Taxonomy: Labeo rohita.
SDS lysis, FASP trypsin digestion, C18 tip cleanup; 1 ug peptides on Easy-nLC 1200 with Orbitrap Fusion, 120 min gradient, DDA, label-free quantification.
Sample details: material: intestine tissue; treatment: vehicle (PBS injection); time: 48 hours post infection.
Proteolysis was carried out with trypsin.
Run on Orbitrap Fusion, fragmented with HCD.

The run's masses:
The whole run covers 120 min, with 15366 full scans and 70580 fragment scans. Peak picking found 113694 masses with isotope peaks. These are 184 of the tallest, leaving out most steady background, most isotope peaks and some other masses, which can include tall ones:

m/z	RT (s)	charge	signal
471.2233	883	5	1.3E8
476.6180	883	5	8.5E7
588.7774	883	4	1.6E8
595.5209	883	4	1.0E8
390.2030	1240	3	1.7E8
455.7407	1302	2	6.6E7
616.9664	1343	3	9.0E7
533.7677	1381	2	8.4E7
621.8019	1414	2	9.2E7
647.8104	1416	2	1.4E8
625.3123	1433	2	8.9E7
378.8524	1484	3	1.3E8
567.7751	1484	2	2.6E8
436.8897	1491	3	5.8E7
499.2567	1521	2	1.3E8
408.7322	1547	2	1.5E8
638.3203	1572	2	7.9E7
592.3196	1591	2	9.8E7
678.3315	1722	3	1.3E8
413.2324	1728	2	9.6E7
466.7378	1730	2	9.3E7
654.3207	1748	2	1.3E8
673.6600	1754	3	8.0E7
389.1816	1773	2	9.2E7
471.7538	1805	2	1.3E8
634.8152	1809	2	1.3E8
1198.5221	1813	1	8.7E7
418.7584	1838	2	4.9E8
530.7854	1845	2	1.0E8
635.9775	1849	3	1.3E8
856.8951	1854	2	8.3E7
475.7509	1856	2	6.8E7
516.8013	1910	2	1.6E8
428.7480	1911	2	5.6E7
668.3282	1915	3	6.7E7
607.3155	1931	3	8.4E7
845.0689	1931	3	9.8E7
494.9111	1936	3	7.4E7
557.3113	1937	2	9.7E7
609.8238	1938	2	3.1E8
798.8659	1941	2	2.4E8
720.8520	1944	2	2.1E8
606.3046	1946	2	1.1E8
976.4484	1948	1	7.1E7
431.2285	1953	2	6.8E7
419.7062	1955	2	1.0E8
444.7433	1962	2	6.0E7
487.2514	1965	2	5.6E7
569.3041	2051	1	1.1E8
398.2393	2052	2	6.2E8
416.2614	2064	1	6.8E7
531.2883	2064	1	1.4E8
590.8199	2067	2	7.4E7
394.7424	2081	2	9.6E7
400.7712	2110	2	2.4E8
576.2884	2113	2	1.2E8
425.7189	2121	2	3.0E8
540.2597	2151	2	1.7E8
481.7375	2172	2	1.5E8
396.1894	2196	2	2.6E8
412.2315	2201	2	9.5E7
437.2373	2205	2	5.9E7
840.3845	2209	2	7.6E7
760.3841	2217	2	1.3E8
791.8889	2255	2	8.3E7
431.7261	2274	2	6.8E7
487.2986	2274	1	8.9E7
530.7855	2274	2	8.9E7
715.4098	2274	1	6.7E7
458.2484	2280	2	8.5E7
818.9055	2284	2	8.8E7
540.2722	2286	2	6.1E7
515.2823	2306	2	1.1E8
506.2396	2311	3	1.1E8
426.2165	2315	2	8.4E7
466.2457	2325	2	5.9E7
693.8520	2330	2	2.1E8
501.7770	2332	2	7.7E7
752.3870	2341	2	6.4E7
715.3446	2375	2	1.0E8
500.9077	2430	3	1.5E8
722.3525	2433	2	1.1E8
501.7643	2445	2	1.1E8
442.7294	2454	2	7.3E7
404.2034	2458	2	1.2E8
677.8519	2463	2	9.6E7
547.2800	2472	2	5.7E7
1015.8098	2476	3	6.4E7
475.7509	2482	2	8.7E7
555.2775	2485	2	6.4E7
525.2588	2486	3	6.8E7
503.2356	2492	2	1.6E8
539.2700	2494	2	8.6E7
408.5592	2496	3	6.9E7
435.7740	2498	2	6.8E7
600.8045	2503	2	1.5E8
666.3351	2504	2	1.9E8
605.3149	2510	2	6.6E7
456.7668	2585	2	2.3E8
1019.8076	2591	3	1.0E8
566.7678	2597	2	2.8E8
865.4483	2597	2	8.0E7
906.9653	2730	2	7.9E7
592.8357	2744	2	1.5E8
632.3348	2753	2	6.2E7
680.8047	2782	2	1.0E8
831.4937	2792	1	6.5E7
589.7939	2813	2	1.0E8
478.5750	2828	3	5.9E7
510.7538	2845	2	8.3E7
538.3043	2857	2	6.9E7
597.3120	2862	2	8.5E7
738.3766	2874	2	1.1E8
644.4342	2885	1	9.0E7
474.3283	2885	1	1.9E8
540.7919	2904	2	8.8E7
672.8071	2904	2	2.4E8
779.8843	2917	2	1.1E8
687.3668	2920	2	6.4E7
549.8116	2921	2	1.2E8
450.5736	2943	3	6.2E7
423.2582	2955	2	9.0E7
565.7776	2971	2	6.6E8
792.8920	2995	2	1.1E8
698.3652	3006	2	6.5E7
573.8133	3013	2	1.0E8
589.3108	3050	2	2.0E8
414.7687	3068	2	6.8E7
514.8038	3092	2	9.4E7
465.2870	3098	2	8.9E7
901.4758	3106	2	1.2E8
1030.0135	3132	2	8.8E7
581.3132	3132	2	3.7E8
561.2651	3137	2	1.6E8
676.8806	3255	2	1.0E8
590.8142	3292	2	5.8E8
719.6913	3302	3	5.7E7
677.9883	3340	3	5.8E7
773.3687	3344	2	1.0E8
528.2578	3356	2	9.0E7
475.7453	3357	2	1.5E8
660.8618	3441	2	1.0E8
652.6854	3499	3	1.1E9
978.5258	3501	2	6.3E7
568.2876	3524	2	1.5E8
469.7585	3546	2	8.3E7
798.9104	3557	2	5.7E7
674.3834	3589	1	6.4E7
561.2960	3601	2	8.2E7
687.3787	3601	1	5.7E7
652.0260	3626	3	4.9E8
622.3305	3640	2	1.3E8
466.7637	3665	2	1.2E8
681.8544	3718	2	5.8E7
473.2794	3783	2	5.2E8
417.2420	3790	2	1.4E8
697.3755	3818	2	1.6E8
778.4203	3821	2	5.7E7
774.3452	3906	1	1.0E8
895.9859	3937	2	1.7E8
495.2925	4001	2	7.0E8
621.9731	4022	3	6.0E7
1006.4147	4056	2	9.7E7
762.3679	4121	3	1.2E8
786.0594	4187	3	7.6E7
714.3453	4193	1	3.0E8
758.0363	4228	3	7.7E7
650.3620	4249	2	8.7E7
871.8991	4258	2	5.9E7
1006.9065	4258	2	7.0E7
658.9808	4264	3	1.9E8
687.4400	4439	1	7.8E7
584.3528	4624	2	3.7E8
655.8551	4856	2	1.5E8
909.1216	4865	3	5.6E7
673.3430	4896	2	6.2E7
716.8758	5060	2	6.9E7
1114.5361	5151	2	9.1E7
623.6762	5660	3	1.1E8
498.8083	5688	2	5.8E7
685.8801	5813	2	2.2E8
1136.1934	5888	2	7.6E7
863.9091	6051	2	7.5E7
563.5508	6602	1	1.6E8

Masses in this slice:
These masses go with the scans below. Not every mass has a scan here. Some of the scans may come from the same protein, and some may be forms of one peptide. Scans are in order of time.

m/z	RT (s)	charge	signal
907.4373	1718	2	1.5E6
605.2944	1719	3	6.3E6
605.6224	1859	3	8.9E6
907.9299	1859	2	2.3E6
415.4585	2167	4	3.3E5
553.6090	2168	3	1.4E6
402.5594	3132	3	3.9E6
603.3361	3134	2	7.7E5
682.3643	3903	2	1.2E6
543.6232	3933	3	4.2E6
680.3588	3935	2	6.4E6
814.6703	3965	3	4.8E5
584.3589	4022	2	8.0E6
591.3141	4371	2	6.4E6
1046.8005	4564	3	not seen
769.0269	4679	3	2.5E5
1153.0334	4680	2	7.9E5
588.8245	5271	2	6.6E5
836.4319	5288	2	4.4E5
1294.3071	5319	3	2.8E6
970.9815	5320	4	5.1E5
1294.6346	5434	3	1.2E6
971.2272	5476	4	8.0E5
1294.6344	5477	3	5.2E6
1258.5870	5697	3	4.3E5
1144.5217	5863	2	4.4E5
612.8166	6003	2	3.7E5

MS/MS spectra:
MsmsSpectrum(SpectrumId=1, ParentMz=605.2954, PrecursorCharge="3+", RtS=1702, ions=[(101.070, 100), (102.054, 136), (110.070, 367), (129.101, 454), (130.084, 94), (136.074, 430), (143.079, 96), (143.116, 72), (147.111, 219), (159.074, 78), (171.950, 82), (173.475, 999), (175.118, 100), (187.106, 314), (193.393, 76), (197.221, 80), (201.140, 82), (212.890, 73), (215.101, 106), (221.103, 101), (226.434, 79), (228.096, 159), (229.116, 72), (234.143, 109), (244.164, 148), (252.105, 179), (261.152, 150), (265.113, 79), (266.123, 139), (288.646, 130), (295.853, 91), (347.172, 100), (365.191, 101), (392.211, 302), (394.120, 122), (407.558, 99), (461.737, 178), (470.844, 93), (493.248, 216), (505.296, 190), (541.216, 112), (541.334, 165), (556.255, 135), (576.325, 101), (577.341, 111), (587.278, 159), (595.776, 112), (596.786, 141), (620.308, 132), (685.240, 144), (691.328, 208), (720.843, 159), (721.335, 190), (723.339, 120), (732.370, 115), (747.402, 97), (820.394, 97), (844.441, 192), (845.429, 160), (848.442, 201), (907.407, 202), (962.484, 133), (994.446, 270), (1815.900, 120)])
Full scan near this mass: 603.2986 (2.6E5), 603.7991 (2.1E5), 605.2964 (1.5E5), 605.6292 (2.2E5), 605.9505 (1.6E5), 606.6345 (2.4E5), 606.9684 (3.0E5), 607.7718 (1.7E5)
Peptide matches: {"HNLQTEENGSQAIGTSK": "very high, 99%"}
Annotated peaks: 101.07 (imm(Q)), 102.05 (imm(E)), 110.07 (imm(H)), 129.10 (y1-H2O), 130.08 (y1-NH3), 147.11 (y1), 234.14 (y2), 252.11 (b2), 288.65 (b5-H2O²⁺), 365.19 (b3), 392.21 (y4), 493.25 (b4), 505.30 (y5), 576.33 (y6), 723.34 (b6), 848.44 (y9), 962.48 (y10)

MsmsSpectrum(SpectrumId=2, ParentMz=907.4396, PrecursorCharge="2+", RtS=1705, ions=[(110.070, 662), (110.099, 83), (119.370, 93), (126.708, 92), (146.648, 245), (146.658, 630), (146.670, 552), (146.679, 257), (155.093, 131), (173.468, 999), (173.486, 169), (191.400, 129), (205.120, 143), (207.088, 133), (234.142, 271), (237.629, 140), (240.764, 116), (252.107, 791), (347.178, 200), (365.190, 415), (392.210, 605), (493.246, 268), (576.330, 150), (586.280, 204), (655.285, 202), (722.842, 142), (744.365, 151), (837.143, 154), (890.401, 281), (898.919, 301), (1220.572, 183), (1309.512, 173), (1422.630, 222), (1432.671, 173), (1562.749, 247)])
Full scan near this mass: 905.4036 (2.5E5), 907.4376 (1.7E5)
Same neutral mass as scan 1, in a different charge state and at about the same time. Recurring here: that scan's b2, b3, b4, y2, y4 and y6.
Peptide matches: {"HNLQTEENGSQAIGTSK": "very high, 99%"}
Annotated peaks: 110.07 (imm(H)), 234.14 (y2), 252.11 (b2), 347.18 (b3-H2O), 365.19 (b3), 392.21 (y4), 493.25 (b4), 576.33 (y6), 655.29 (b12²⁺), 898.92 (precursor-NH3²⁺), 1220.57 (y12), 1562.75 (y15)

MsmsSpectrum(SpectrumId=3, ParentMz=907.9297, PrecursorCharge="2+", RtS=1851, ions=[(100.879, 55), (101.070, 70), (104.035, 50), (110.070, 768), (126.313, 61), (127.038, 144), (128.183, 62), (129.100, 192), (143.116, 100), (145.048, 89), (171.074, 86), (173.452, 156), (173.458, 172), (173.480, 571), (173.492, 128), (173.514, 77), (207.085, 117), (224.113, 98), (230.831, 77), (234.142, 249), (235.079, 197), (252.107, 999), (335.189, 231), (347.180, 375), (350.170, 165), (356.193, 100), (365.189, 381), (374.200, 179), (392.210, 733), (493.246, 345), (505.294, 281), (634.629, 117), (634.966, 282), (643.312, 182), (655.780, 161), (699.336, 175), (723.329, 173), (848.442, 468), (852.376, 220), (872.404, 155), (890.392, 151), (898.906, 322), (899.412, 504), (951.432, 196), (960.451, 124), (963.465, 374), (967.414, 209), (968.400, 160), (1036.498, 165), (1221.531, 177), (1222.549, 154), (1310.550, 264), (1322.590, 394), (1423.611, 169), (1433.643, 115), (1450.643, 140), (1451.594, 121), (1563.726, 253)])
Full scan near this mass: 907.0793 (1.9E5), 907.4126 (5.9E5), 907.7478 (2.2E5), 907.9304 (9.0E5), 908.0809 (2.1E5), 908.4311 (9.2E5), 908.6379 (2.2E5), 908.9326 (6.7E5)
Against scan 2, this peptide measures about 0.98 Da heavier. Recurring here: scan 2's b2, b3, b4, y2 and y4. Shifted by that mass, divided by the ion's charge: that scan's b12²⁺ to 655.78, y15 to 1563.73.
Peptide matches: {"HNLQTEEN(deam)GSQAIGTSK": "very high, 99%"}
Annotated peaks: 101.07 (imm(Q)), 110.07 (imm(H)), 129.10 (y1-H2O), 224.11 (a2), 234.14 (y2), 235.08 (b2-NH3), 252.11 (b2), 335.19 (y3), 347.18 (b3-H2O), 365.19 (b3), 374.20 (y4-H2O), 392.21 (y4), 493.25 (b4), 505.29 (y5), 655.78 (b12²⁺), 723.33 (b6), 848.44 (y9), 852.38 (b7), 898.91 (precursor-H2O²⁺), 899.41 (precursor-NH3²⁺), 963.47 (y10), 1310.55 (b12), 1322.59 (y13), 1450.64 (y14), 1563.73 (y15)

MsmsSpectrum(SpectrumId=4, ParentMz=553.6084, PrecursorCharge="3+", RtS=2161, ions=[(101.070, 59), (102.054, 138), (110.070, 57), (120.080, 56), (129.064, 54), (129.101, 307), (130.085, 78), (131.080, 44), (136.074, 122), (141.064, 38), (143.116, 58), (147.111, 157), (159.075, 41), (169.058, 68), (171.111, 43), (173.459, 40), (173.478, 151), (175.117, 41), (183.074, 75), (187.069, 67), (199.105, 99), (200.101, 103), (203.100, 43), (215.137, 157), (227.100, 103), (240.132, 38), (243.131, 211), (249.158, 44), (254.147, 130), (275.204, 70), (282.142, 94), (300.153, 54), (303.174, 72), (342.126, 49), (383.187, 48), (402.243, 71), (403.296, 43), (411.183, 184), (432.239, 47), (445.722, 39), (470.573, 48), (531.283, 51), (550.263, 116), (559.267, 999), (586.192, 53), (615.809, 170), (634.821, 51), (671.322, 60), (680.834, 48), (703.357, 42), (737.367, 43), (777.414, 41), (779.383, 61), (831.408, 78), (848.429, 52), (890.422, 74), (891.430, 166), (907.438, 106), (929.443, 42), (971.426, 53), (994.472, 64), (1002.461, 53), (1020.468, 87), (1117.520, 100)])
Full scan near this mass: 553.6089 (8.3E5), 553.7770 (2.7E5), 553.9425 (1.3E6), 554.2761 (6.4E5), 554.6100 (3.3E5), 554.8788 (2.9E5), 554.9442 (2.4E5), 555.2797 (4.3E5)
Peptide matches: {"EGLELPEDEDEKKK": "very high, 99%"}
Annotated peaks: 102.05 (a1), 129.10 (y1-H2O), 130.09 (y1-NH3), 143.12 (int(GL-CO)), 147.11 (y1), 159.08 (a2), 169.06 (b2-H2O), 171.11 (int(GL)), 187.07 (b2), 199.11 (int(PE-CO)), 215.14 (int(LE-CO)), 227.10 (int(PE)), 243.13 (int(LE)), 275.20 (y2), 282.14 (b3-H2O), 300.15 (b3), 342.13 (int(PED)), 403.30 (y3), 411.18 (b4-H2O), 550.26 (y9-H2O²⁺), 559.27 (y9²⁺), 586.19 (int(PEDED)), 615.81 (y10²⁺), 671.32 (y11-H2O²⁺), 891.43 (y7), 1002.46 (y8-H2O), 1020.47 (y8), 1117.52 (y9)

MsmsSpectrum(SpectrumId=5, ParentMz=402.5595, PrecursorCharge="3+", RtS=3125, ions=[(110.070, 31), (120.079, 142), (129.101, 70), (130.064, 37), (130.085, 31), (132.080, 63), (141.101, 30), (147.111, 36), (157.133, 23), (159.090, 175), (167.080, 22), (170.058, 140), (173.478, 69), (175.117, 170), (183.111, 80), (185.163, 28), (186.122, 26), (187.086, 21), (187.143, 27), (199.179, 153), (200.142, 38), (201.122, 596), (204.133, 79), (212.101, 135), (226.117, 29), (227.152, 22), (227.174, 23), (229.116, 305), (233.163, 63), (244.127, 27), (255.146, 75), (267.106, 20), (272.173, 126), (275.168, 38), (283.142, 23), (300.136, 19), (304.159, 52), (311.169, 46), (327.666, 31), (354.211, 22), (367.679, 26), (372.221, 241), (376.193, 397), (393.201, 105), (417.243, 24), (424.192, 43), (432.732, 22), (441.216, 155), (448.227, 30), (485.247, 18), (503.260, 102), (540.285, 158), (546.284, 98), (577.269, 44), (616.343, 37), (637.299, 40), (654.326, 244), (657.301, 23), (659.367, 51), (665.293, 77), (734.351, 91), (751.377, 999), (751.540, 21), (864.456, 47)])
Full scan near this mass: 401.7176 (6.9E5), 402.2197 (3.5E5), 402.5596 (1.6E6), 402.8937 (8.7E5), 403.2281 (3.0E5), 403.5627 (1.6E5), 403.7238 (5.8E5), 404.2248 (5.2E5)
Peptide matches: {"IDIIPNVHER": "very high, 99%"}
Annotated peaks: 110.07 (imm(H)), 175.12 (y1), 199.18 (int(II-CO)), 201.12 (a2), 212.10 (int(PN)), 227.17 (int(II)), 229.12 (b2), 267.11 (int(HE)), 304.16 (y2), 311.17 (int(PNV)), 327.67 (y5²⁺), 367.68 (y6-NH3²⁺), 376.19 (y6²⁺), 424.19 (y3-NH3), 432.73 (y7²⁺), 441.22 (y3), 448.23 (int(PNVH)), 540.29 (y4), 577.27 (int(PNVHE)), 637.30 (y5-NH3), 654.33 (y5), 734.35 (y6-NH3), 751.38 (y6), 864.46 (y7)

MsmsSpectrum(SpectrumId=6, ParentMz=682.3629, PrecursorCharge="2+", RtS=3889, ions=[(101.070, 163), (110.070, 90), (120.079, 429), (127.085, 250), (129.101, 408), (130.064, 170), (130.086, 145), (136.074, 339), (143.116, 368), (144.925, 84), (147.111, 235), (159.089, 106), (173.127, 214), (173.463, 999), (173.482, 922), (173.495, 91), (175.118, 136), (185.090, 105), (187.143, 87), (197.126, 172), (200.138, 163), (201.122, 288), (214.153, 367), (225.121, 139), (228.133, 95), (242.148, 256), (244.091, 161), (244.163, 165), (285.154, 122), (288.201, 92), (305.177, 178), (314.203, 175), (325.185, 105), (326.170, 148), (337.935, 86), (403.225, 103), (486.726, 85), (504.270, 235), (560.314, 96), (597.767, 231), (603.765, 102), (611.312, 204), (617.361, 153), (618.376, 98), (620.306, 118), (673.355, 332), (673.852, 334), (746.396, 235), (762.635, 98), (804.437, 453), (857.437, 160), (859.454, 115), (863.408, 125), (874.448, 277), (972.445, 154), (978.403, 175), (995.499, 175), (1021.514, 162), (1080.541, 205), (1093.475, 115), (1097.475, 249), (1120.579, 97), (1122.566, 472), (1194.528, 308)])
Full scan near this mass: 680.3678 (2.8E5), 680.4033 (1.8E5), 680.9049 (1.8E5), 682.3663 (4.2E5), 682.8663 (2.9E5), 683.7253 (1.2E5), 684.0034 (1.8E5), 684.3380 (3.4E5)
Peptide matches: {"QLTFQEIAQSAK": "very high, 99%"}
Annotated peaks: 101.07 (a1), 120.08 (imm(F)), 129.10 (y1-H2O), 130.09 (y1-NH3), 147.11 (y1), 200.14 (y2-H2O), 201.12 (y2-NH3), 214.15 (a2), 225.12 (b2-NH3), 242.15 (b2), 305.18 (y3), 325.19 (b3-H2O), 326.17 (b3-NH3), 504.27 (y5), 617.36 (y6), 673.36 (precursor-H2O²⁺), 673.85 (precursor-NH3²⁺), 746.40 (y7), 857.44 (y8-NH3), 874.45 (y8), 1021.51 (y9), 1122.57 (y10)

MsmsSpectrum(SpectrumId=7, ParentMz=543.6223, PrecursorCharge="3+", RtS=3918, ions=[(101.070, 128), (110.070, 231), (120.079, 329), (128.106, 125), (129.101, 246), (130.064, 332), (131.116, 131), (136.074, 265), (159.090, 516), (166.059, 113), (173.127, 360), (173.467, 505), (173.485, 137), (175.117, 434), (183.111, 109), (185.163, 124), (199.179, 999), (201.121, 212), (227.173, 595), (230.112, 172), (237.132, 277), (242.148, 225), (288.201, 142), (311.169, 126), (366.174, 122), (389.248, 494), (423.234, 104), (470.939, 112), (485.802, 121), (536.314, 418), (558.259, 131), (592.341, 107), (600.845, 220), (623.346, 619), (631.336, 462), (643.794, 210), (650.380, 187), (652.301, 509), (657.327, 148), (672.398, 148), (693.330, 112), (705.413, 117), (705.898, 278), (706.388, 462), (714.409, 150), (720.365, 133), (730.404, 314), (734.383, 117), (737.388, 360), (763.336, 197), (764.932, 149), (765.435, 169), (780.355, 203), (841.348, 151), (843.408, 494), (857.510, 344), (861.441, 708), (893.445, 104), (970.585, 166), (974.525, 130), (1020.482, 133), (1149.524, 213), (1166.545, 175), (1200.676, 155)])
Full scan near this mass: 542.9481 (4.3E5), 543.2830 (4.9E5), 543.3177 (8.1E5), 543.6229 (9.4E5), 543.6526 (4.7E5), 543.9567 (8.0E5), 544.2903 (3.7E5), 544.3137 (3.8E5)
Peptide matches: {"IIVHENWNSFTIR": "very high, 99%"}
Annotated peaks: 110.07 (imm(H)), 120.08 (imm(F)), 159.09 (imm(W)), 175.12 (y1), 199.18 (a2), 227.17 (b2), 237.13 (int(VH)), 288.20 (y2), 366.17 (int(VHE)), 389.25 (y3), 536.31 (y4), 592.34 (b5), 623.35 (y5), 643.79 (y10-NH3²⁺), 652.30 (y10²⁺), 693.33 (y11-NH3²⁺), 706.39 (b6), 720.37 (y6-NH3), 737.39 (y6), 1020.48 (y8-NH3), 1149.52 (y9-NH3), 1166.55 (y9)

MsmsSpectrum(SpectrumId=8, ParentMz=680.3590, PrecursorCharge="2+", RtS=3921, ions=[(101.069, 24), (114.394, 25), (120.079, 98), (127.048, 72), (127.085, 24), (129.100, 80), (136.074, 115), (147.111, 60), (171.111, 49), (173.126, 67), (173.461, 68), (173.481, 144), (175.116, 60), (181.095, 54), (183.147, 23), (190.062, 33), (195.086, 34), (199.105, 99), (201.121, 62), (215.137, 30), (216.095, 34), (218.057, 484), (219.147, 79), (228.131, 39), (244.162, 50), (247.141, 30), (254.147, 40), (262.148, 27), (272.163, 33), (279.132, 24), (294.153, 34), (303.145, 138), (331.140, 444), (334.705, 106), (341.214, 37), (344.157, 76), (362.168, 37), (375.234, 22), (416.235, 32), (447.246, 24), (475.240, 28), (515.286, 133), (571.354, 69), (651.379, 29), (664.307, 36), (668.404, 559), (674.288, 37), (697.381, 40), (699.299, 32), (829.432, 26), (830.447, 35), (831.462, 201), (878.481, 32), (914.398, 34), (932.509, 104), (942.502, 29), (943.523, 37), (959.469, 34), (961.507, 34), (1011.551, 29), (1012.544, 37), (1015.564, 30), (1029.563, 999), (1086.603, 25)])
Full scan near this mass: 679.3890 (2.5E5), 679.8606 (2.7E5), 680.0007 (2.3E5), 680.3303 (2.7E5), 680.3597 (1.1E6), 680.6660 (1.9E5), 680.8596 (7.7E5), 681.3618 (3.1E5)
Peptide matches: {"C(cam)GLPTYPPVISR": "very high, 99%"}
Annotated peaks: 136.07 (imm(Y)), 171.11 (int(GL)), 173.13 (int(IS-CO)), 175.12 (y1), 181.10 (int(PT-H2O)), 190.06 (a2), 199.11 (int(PT)), 201.12 (int(IS)), 218.06 (b2), 262.15 (y2), 303.15 (a3), 331.14 (b3), 334.71 (y6²⁺), 344.16 (int(PTY-H2O)), 362.17 (int(PTY)), 375.23 (y3), 416.24 (y7²⁺), 515.29 (y9²⁺), 571.35 (y5), 651.38 (y6-NH3), 668.40 (y6), 674.29 (b6-H2O), 831.46 (y7), 932.51 (y8), 1011.55 (y9-H2O), 1012.54 (y9-NH3), 1029.56 (y9)

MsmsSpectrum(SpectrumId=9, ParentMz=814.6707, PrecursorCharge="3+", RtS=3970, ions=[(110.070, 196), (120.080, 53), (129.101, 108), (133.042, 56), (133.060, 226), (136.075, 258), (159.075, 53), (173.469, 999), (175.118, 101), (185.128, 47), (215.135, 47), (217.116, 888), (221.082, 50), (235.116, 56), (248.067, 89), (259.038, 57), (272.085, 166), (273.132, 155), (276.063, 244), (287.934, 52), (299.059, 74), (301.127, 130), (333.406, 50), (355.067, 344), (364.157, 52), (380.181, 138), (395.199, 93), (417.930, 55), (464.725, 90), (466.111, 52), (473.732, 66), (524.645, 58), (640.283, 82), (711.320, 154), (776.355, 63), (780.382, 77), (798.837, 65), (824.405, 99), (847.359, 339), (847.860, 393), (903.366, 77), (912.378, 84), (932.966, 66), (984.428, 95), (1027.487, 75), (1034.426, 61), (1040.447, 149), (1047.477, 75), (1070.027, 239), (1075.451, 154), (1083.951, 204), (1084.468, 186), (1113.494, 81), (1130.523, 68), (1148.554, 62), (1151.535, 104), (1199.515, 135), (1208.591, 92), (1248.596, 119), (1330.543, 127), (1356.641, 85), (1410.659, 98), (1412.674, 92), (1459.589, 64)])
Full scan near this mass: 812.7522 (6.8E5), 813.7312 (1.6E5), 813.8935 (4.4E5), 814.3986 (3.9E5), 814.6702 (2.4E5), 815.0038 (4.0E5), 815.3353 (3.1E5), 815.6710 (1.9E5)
Peptide matches: {"DC(cam)SGTVEPHEMSQC(cam)LANMGYR": "very high, 99%"}
Annotated peaks: 110.07 (imm(H)), 133.04 (imm(C(cam))), 136.08 (imm(Y)), 175.12 (y1), 248.07 (a2), 276.06 (b2), 364.16 (int(EPH)), 395.20 (y3), 640.28 (y5), 711.32 (y6), 798.84 (y13²⁺), 824.41 (y7), 847.36 (y14²⁺), 847.86 (y14²⁺ isotope), 903.37 (y15-NH3²⁺), 984.43 (y8), 1040.45 (y18²⁺), 1075.45 (y19-NH3²⁺), 1083.95 (y19²⁺), 1199.52 (y10), 1330.54 (y11), 1459.59 (y12)

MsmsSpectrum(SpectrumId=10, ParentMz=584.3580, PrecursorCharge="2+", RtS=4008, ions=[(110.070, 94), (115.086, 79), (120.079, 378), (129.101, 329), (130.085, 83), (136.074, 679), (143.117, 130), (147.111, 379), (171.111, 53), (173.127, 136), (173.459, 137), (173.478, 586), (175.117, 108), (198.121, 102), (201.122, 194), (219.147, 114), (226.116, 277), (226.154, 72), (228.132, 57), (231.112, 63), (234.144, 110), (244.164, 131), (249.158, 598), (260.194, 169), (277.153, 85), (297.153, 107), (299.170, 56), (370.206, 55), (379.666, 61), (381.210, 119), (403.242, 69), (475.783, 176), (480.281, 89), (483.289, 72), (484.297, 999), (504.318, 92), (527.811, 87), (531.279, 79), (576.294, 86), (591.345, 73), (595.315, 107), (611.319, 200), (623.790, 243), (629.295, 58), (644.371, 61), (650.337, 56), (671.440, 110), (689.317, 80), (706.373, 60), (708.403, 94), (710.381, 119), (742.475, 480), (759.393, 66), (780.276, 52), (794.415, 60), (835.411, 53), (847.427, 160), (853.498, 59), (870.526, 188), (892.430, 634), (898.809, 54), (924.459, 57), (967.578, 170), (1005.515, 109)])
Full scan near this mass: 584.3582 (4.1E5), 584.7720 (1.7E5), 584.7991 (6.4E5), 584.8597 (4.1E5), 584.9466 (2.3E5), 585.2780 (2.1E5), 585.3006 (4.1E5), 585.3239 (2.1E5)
Peptide matches: {"ISPQALNAIIK": "very high, 99%"}
Annotated peaks: 129.10 (y1-H2O), 130.09 (y1-NH3), 147.11 (y1), 173.13 (a2), 201.12 (b2), 260.19 (y2), 297.15 (int(PQA)), 299.17 (int(ALN)), 370.21 (int(ALNA)), 475.78 (y9-NH3²⁺), 484.30 (y9²⁺), 527.81 (y10²⁺), 595.32 (int(PQALNA)), 671.44 (y6), 742.48 (y7), 870.53 (y8), 967.58 (y9)

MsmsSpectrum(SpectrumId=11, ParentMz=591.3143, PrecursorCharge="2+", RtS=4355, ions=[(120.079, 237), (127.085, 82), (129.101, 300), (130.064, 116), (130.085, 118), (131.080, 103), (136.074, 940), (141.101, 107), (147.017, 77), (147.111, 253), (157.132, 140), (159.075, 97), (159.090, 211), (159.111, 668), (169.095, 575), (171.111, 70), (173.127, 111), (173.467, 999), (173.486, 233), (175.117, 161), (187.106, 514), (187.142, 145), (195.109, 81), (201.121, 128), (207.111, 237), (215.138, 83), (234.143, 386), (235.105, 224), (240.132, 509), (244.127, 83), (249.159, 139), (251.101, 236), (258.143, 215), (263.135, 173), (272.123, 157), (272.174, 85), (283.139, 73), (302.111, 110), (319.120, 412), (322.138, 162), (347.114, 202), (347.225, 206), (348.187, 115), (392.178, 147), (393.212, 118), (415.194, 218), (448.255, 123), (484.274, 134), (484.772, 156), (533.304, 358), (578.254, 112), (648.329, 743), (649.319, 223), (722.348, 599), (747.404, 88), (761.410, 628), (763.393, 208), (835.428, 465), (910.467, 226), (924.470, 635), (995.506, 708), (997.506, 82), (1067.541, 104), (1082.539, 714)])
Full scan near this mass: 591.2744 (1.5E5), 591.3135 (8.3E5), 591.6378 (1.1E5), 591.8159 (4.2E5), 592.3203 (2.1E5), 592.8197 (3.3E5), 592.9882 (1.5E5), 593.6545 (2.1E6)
Peptide matches: {"VSAYIDWISK": "very high, 99%"}
Annotated peaks: 129.10 (y1-H2O), 130.09 (y1-NH3), 131.08 (int(SA-CO)), 136.07 (imm(Y)), 147.11 (y1), 159.08 (int(SA)), 159.09 (imm(W)), 159.11 (a2), 169.10 (b2-H2O), 173.13 (int(IS-CO)), 187.11 (b2), 201.12 (int(IS)), 207.11 (int(AY-CO)), 234.14 (y2), 235.11 (int(AY)), 240.13 (b3-H2O), 258.14 (b3), 302.11 (int(DW)), 322.14 (int(SAY)), 347.23 (y3), 348.19 (int(AYI)), 392.18 (int(YID)), 415.19 (int(IDW)), 533.30 (y4), 578.25 (int(YIDW)), 648.33 (y5), 649.32 (b6), 761.41 (y6), 924.47 (y7), 995.51 (y8), 1082.54 (y9)

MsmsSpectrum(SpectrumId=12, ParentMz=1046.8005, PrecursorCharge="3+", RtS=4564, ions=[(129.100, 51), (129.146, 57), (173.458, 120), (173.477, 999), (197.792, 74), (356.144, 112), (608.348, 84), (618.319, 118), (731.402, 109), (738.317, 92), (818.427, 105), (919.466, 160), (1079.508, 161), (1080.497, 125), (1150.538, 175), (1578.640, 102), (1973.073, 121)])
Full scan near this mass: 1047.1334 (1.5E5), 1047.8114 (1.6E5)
Peptide matches: {"ENSISEEVC(cam)QSDPEEAALAC(cam)TSITSTGPR": "low, 60%"}
Annotated peaks: 356.14 (int(PEE)), 618.32 (y6), 731.40 (y7), 818.43 (y8), 919.47 (y9), 1079.51 (y10), 1150.54 (y11)

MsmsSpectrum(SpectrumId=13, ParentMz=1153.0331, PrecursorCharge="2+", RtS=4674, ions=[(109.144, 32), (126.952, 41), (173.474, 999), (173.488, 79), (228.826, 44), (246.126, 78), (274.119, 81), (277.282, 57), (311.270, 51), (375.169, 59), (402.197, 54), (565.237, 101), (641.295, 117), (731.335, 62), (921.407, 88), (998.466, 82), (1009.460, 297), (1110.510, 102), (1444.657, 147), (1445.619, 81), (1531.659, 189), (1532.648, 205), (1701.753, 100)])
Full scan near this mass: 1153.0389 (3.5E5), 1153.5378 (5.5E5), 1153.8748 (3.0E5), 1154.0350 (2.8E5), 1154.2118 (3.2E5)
Peptide matches: {"C(cam)LTQTGISGNYTPFSLETC(cam)R": "high, 90%"}
Annotated peaks: 246.13 (a2), 274.12 (b2), 375.17 (b3), 565.24 (y4), 1009.46 (y8), 1110.51 (y9), 1444.66 (y12), 1531.66 (y13), 1701.75 (y15)

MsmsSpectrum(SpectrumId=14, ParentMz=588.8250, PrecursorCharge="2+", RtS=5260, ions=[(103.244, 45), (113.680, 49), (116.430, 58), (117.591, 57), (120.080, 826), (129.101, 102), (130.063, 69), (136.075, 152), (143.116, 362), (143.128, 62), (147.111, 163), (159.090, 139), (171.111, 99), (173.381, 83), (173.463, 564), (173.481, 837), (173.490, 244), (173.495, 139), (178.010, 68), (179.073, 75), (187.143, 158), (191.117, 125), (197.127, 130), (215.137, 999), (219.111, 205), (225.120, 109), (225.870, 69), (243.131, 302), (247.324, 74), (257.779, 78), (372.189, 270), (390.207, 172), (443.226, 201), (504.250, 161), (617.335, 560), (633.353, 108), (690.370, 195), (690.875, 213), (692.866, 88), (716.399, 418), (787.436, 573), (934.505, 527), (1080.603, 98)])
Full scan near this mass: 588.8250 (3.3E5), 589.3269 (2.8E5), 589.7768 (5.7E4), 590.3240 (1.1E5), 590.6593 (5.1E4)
Peptide matches: {"ELFAVLNGWK": "very high, 99%"}
Annotated peaks: 120.08 (imm(F)), 129.10 (y1-H2O), 143.12 (int(AV-CO)), 147.11 (y1), 159.09 (imm(W)), 171.11 (int(AV)), 191.12 (int(FA-CO)), 215.14 (a2), 219.11 (int(FA)), 225.12 (b2-H2O), 243.13 (b2), 372.19 (b3-H2O), 390.21 (y3), 443.23 (b4-H2O), 504.25 (y4), 617.34 (y5), 716.40 (y6), 934.51 (y8)

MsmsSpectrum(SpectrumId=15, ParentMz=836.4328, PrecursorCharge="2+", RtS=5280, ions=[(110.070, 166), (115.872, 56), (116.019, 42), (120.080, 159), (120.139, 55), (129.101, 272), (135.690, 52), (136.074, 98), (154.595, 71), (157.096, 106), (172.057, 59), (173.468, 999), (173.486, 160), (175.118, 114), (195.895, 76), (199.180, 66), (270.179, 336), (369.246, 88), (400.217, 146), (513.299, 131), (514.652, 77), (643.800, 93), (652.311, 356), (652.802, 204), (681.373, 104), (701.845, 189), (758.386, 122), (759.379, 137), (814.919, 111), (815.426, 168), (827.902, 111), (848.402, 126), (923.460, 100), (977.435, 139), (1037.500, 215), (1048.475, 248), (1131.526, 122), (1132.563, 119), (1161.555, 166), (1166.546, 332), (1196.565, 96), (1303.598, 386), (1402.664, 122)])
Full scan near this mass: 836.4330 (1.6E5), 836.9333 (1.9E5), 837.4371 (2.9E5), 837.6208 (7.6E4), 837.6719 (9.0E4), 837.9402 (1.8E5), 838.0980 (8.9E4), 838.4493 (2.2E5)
Relative to scan 7, this peptide measures about 43.01 Da heavier. Recurring here: scan 7's y1, y9 and y10²⁺. Shifted by that mass: that scan's b2 to 270.18.
Peptide matches: {"(carb)-IIVHENWNSFTIR": "moderate, 80%"}
Annotated peaks: 110.07 (imm(H)), 120.08 (imm(F)), 129.10 (a1), 157.10 (b1), 175.12 (y1), 270.18 (b2), 369.25 (b3), 643.80 (y10-NH3²⁺), 652.31 (y10²⁺), 701.85 (y11²⁺), 758.39 (y12²⁺), 827.90 (precursor-NH3²⁺), 923.46 (y7), 1037.50 (y8), 1166.55 (y9), 1303.60 (y10), 1402.66 (y11)

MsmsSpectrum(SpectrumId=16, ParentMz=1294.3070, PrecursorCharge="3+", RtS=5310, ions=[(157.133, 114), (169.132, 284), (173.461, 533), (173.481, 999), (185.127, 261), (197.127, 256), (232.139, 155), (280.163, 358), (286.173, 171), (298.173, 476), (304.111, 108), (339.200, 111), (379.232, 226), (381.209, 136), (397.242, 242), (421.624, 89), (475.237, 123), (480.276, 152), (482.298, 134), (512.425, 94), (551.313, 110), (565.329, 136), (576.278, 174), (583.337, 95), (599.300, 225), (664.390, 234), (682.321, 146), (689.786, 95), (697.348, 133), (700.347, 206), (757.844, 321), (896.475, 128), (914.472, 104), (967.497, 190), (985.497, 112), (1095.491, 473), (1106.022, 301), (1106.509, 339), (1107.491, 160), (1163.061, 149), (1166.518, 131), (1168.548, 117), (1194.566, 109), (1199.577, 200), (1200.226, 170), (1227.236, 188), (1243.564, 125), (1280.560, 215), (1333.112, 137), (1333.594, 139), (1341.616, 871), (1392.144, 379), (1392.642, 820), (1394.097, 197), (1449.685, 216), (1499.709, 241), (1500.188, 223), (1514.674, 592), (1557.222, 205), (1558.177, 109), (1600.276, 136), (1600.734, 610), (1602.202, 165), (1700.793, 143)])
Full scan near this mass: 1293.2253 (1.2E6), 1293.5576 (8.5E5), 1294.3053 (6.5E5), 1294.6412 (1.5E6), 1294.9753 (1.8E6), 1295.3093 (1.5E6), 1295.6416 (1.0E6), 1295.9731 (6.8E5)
Peptide matches: {"LATPVTVSDTITPTC(cam)LPTNGDVLPHNAPC(cam)YVTGWGR": "high, 90%"}
Annotated peaks: 157.13 (a2), 185.13 (b2), 232.14 (y2), 280.16 (int(TPV-H2O)), 286.17 (b3), 298.17 (int(TPV)), 304.11 (int(SDT)), 397.24 (int(PVTV)), 475.24 (y4), 482.30 (b5), 565.33 (b6-H2O), 576.28 (y5), 583.34 (b6), 599.30 (int(PVTVSD)), 664.39 (b7-H2O), 757.84 (y13²⁺), 967.50 (b10-H2O), 985.50 (b10), 1095.49 (y9), 1106.02 (y20²⁺), 1166.52 (y10), 1280.56 (y11), 1333.11 (y24-NH3²⁺), 1341.62 (y24²⁺), 1392.14 (y25²⁺), 1392.64 (y25²⁺ isotope), 1514.67 (y13), 1600.28 (y29²⁺)

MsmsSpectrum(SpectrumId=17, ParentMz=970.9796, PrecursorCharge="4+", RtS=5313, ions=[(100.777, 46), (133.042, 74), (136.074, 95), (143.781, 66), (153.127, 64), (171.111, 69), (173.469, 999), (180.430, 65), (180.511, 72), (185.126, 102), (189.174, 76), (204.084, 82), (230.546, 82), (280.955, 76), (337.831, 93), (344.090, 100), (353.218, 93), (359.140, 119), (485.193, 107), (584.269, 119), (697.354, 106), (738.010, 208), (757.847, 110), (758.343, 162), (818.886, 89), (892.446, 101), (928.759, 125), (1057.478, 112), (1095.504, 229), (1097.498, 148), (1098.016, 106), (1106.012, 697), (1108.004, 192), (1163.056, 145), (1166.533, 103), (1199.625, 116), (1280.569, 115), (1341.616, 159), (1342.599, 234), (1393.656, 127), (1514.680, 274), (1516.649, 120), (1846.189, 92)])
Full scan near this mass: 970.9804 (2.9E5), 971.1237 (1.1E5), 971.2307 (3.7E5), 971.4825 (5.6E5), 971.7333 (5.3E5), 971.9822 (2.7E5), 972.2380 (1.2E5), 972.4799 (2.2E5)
Same neutral mass as scan 16, at another charge and at about the same time. Recurring here: scan 16's b2, y10, y11, y13, y13²⁺, y20²⁺ and y24²⁺.
Peptide matches: {"LATPVTVSDTITPTC(cam)LPTNGDVLPHNAPC(cam)YVTGWGR": "low, 60%"}
Annotated peaks: 133.04 (imm(C(cam))), 136.07 (imm(Y)), 185.13 (b2), 485.19 (int(PTNGD)), 757.85 (y13²⁺), 758.34 (y13²⁺ isotope), 1057.48 (y19²⁺), 1097.50 (y20-NH3²⁺), 1106.01 (y20²⁺), 1166.53 (y10), 1280.57 (y11), 1341.62 (y24²⁺), 1514.68 (y13)

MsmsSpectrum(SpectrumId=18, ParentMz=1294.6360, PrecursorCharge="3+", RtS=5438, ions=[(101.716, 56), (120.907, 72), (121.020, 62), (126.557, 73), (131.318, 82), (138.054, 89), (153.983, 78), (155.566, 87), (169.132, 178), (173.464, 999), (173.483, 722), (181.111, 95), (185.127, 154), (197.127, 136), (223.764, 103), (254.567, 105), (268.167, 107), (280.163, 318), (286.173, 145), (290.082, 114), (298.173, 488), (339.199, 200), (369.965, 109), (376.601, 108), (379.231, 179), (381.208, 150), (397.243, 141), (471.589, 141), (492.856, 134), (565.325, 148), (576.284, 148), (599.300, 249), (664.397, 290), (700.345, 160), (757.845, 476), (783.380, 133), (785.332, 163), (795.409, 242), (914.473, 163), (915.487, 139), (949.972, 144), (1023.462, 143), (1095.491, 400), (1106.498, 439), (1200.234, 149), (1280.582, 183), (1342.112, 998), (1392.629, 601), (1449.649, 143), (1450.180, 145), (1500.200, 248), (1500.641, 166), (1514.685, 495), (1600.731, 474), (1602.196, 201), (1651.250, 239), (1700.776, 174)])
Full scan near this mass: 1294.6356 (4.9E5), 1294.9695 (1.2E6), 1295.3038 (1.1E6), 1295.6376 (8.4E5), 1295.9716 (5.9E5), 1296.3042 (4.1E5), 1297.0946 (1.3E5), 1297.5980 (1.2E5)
Relative to scan 16, this peptide measures about 0.99 Da heavier. The peaks in common include that scan's b2, b3, y5, y9, y11, y13 and y13²⁺. Shifted by that mass, divided by the ion's charge: scan 16's y20²⁺ to 1106.50, y24²⁺ to 1342.11, y25²⁺ to 1392.63.
Peptide matches: {"LATPVTVSDTITPTC(cam)LPTN(deam)GDVLPHNAPC(cam)YVTGWGR": "moderate, 75%"}
Annotated peaks: 169.13 (int(PV-CO)), 185.13 (b2), 197.13 (int(PV)), 268.17 (b3-H2O), 280.16 (int(TPV-H2O)), 286.17 (b3), 298.17 (int(TPV)), 397.24 (int(PVTV)), 565.33 (b6-H2O), 576.28 (y5), 599.30 (int(PVTVSD)), 664.40 (b7-H2O), 757.85 (y13²⁺), 1095.49 (y9), 1106.50 (y20²⁺), 1280.58 (y11), 1342.11 (y24²⁺), 1392.63 (y25²⁺), 1514.69 (y13), 1600.73 (y29²⁺), 1700.78 (y31²⁺)

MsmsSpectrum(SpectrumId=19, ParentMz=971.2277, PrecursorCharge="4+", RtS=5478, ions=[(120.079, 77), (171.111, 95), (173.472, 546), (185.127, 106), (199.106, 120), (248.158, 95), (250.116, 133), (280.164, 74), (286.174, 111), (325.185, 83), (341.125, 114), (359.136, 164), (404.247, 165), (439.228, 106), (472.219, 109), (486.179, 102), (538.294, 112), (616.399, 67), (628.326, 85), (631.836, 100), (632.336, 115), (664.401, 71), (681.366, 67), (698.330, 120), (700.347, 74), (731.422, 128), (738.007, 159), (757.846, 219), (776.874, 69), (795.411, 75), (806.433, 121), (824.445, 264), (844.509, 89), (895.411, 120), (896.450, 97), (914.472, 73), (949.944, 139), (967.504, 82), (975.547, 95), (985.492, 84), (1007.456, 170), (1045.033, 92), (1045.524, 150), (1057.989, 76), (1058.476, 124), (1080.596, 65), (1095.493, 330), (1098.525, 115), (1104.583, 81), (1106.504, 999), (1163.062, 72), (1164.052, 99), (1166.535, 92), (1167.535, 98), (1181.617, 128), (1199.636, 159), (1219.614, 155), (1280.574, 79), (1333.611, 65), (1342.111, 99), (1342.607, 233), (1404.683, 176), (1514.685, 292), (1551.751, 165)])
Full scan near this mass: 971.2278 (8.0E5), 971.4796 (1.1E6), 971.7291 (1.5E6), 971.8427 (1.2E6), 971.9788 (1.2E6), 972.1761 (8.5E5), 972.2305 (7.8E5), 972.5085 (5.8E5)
Compared with scan 16, this peptide measures about 0.98 Da heavier. Shared peaks include scan 16's b2, b3, y9, y10, y11, y13 and y13²⁺. Moved by the same mass, divided by the ion's charge: scan 16's y20²⁺ to 1106.50, y24²⁺ to 1342.11.
Peptide matches: {"LATPVTVSDTITPTC(cam)LPTN(deam)GDVLPHNAPC(cam)YVTGWGR": "high, 90%"}
Annotated peaks: 185.13 (b2), 286.17 (b3), 341.13 (int(PTC(cam)-H2O)), 359.14 (int(PTC(cam))), 472.22 (int(PTC(cam)L)), 486.18 (int(PTN(deam)GD)), 664.40 (b7-H2O), 738.01 (y20³⁺), 757.85 (y13²⁺), 949.94 (y17²⁺), 967.50 (b10-H2O), 1007.46 (y18²⁺), 1057.99 (y19²⁺), 1095.49 (y9), 1106.50 (y20²⁺), 1166.54 (y10), 1167.54 (y10 isotope), 1199.64 (b12), 1280.57 (y11), 1333.61 (y24-NH3²⁺), 1342.11 (y24²⁺), 1342.61 (y24²⁺ isotope), 1514.69 (y13)

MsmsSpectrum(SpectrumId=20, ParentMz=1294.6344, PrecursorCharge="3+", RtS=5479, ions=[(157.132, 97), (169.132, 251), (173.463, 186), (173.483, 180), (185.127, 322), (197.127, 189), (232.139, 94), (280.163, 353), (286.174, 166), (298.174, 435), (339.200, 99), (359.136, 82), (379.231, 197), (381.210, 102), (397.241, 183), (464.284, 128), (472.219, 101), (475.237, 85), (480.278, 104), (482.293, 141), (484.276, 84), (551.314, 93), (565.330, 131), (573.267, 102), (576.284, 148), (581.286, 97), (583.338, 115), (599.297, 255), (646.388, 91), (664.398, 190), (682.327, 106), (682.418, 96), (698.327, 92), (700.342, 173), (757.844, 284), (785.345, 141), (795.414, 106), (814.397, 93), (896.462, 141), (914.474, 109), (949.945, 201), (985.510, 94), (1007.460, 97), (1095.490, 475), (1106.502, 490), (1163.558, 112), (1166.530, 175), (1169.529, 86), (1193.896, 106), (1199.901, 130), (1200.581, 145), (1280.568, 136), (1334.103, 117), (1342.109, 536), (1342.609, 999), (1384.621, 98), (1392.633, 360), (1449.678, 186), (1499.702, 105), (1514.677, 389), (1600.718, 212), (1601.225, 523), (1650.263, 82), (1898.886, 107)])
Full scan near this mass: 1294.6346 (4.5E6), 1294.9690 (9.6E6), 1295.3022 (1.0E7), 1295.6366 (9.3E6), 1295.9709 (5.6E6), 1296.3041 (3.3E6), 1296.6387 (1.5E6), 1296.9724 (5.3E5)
The same neutral mass as scan 19, in a different charge state and at about the same time. Shared peaks include scan 19's y10, y11, y13, y13²⁺, y17²⁺, y18²⁺, y20²⁺ and y24²⁺.
Peptide matches: {"LATPVTVSDTITPTC(cam)LPTN(deam)GDVLPHNAPC(cam)YVTGWGR": "very high, 98%"}
Annotated peaks: 157.13 (a2), 169.13 (int(PV-CO)), 185.13 (b2), 197.13 (int(PV)), 232.14 (y2), 280.16 (int(TPV-H2O)), 286.17 (b3), 298.17 (int(TPV)), 359.14 (int(PTC(cam))), 397.24 (int(PVTV)), 464.28 (b5-H2O), 472.22 (int(PTC(cam)L)), 475.24 (y4), 482.29 (b5), 565.33 (b6-H2O), 576.28 (y5), 583.34 (b6), 599.30 (int(PVTVSD)), 664.40 (b7-H2O), 757.84 (y13²⁺), 814.40 (y14²⁺), 949.95 (y17²⁺), 985.51 (b10), 1007.46 (y18²⁺), 1095.49 (y9), 1106.50 (y20²⁺), 1166.53 (y10), 1280.57 (y11), 1342.11 (y24²⁺), 1342.61 (y24²⁺ isotope), 1392.63 (y25²⁺), 1499.70 (y27²⁺), 1514.68 (y13), 1600.72 (y29²⁺), 1601.23 (y29²⁺ isotope), 1650.26 (y30²⁺), 1898.89 (y17)

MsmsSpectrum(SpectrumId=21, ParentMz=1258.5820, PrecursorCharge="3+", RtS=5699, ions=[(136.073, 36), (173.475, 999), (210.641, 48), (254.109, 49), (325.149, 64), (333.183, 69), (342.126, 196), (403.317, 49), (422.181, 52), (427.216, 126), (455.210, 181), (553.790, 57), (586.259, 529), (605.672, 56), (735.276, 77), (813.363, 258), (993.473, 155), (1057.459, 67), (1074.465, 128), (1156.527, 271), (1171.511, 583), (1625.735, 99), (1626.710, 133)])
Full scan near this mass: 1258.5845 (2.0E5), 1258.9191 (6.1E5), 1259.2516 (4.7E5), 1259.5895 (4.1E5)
Peptide matches: {"LGLGIDEDEDVPVEEPSSAPVPEDIPPLEGDDDASR": "low, 60%"}
Annotated peaks: 333.18 (y3), 342.13 (int(PED)), 455.21 (int(PVEE)), 586.26 (y11²⁺), 735.28 (y7), 813.36 (y15²⁺), 1057.46 (b10), 1074.47 (y10), 1156.53 (b11), 1171.51 (y11), 1625.74 (y15)

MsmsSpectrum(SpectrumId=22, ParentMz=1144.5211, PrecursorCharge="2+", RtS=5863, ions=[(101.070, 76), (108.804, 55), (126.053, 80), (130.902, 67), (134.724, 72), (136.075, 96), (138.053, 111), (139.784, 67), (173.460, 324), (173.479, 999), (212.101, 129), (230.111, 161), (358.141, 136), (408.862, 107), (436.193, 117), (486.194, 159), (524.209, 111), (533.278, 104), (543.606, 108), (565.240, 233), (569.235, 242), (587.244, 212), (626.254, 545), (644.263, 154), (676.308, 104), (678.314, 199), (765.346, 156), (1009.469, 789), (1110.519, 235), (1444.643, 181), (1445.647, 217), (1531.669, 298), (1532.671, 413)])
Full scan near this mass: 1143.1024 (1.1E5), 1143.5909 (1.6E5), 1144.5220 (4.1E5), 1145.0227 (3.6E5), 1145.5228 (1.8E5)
Against scan 13, this peptide measures about 17.02 Da lighter. Recurring here: scan 13's y4, y8, y9, y12 and y13. Moved by the same mass: that scan's b3 to 358.14.
Peptide matches: {"C(pyrocam)LTQTGISGNYTPFSLETC(cam)R": "moderate, 70%"}
Annotated peaks: 101.07 (imm(Q)), 136.08 (imm(Y)), 212.10 (int(TQ-H2O)), 230.11 (int(TQ)), 358.14 (b3), 436.19 (y3), 486.19 (b4), 565.24 (y4), 569.24 (b5-H2O), 587.24 (b5), 626.25 (b6-H2O), 644.26 (b6), 678.31 (y5), 765.35 (y6), 1009.47 (y8), 1110.52 (y9), 1444.64 (y12), 1445.65 (y12 isotope), 1531.67 (y13), 1532.67 (y13 isotope)

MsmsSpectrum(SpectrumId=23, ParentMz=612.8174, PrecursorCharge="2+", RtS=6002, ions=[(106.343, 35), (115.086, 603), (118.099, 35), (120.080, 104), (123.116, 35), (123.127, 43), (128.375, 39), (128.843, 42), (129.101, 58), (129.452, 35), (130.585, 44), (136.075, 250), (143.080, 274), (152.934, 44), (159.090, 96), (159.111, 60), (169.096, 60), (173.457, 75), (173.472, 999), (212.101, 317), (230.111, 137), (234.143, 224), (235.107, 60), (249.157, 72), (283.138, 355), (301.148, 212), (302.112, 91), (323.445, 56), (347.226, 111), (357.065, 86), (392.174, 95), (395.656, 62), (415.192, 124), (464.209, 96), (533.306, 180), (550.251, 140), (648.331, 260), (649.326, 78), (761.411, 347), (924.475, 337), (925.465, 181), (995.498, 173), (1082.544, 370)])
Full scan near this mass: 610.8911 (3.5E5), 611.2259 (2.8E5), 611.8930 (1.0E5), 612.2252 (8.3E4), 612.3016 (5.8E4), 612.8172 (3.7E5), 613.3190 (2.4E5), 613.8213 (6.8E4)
Compared with scan 11, this peptide measures about 43.01 Da heavier. Shared peaks include that scan's y2, y3, y4, y5, y6, y7 and y9. Moved by the same mass: that scan's b2 to 230.11, b3 to 301.15.
Peptide matches: {"(carb)-VSAYIDWISK": "high, 85%"}
Annotated peaks: 115.09 (a1), 129.10 (y1-H2O), 136.08 (imm(Y)), 143.08 (b1), 159.09 (imm(W)), 212.10 (b2-H2O), 230.11 (b2), 234.14 (y2), 235.11 (int(AY)), 283.14 (b3-H2O), 301.15 (b3), 302.11 (int(DW)), 347.23 (y3), 415.19 (int(IDW)), 464.21 (b4), 533.31 (y4), 648.33 (y5), 761.41 (y6), 924.48 (y7), 1082.54 (y9)

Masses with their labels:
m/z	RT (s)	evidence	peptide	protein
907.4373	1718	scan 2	HNLQTEENGSQAIGTSK	pancreatic elastase II (A0A498NRA9)
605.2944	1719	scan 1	HNLQTEENGSQAIGTSK	pancreatic elastase II (A0A498NRA9)
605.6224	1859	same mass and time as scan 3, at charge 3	HNLQTEEN(deam)GSQAIGTSK	pancreatic elastase II (A0A498NRA9)
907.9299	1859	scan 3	HNLQTEEN(deam)GSQAIGTSK	pancreatic elastase II (A0A498NRA9)
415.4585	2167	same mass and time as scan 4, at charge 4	EGLELPEDEDEKKK	Heat shock protein HSP 90-beta (A0ABQ8LNT0)
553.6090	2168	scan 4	EGLELPEDEDEKKK	Heat shock protein HSP 90-beta (A0ABQ8LNT0)
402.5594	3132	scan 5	IDIIPNVHER	Heat shock protein HSP 90-beta (A0ABQ8LNT0)
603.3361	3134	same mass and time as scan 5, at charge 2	IDIIPNVHER	Heat shock protein HSP 90-beta (A0ABQ8LNT0)
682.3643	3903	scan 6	QLTFQEIAQSAK	Synembryn (A0ABQ8LDB1)
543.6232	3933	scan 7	IIVHENWNSFTIR	pancreatic elastase II (A0A498NRA9)
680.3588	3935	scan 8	C(cam)GLPTYPPVISR	pancreatic elastase II (A0A498NRA9)
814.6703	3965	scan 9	DC(cam)SGTVEPHEMSQC(cam)LANMGYR	Sorcin-like isoform X1 (A0A498NPI3)
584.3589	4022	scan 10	ISPQALNAIIK	Sorcin-like isoform X1 (A0A498NPI3)
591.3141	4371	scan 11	VSAYIDWISK	pancreatic elastase II (A0A498NRA9)
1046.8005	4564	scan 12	ENSISEEVC(cam)QSDPEEAALAC(cam)TSITSTGPR (uncertain)	BTB POZ domain-containing KCTD12-like protein (A0A498LBV4), if the peptide is right
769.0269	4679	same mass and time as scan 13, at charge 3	C(cam)LTQTGISGNYTPFSLETC(cam)R	Sorcin-like isoform X1 (A0A498NPI3)
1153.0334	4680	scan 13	C(cam)LTQTGISGNYTPFSLETC(cam)R	Sorcin-like isoform X1 (A0A498NPI3)
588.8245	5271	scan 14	ELFAVLNGWK	Sorcin-like isoform X1 (A0A498NPI3)
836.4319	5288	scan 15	(carb)-IIVHENWNSFTIR (uncertain)	pancreatic elastase II (A0A498NRA9), if the peptide is right
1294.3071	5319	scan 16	LATPVTVSDTITPTC(cam)LPTNGDVLPHNAPC(cam)YVTGWGR	pancreatic elastase II (A0A498NRA9)
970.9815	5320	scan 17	LATPVTVSDTITPTC(cam)LPTNGDVLPHNAPC(cam)YVTGWGR (uncertain)	pancreatic elastase II (A0A498NRA9), if the peptide is right
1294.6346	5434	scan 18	LATPVTVSDTITPTC(cam)LPTN(deam)GDVLPHNAPC(cam)YVTGWGR (uncertain)	pancreatic elastase II (A0A498NRA9), if the peptide is right
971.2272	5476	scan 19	LATPVTVSDTITPTC(cam)LPTN(deam)GDVLPHNAPC(cam)YVTGWGR	pancreatic elastase II (A0A498NRA9)
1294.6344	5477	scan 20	LATPVTVSDTITPTC(cam)LPTN(deam)GDVLPHNAPC(cam)YVTGWGR	pancreatic elastase II (A0A498NRA9)
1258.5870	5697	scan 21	LGLGIDEDEDVPVEEPSSAPVPEDIPPLEGDDDASR (uncertain)	Heat shock protein HSP 90-beta (A0ABQ8LNT0), if the peptide is right
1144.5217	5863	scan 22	C(pyrocam)LTQTGISGNYTPFSLETC(cam)R (uncertain)	Sorcin-like isoform X1 (A0A498NPI3), if the peptide is right
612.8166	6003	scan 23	(carb)-VSAYIDWISK	pancreatic elastase II (A0A498NRA9)

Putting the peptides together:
- Scans 1, 2, 3, 7, 8, 11, 16, 19, 20 and 23: 5 peptides of pancreatic elastase II (ROHU_014835, A0A498NRA9). These scans cover residues 17-28, 87-116, 124-159 and 252-261 of its 265 residues. Scans 15, 17 and 18 may belong here too.
- Scans 4 and 5: 2 peptides of Heat shock protein HSP 90-beta (H4Q32_015193, A0ABQ8LNT0). These scans cover residues 72-81 and 537-550 of its 724 residues. Scan 21 may belong here too.
- Scans 9, 10, 13 and 14: 4 peptides of Sorcin-like isoform X1 (ROHU_015517, A0A498NPI3). These scans cover residues 85-104, 125-134 and 143-174 of its 226 residues. Scan 22 may belong here too.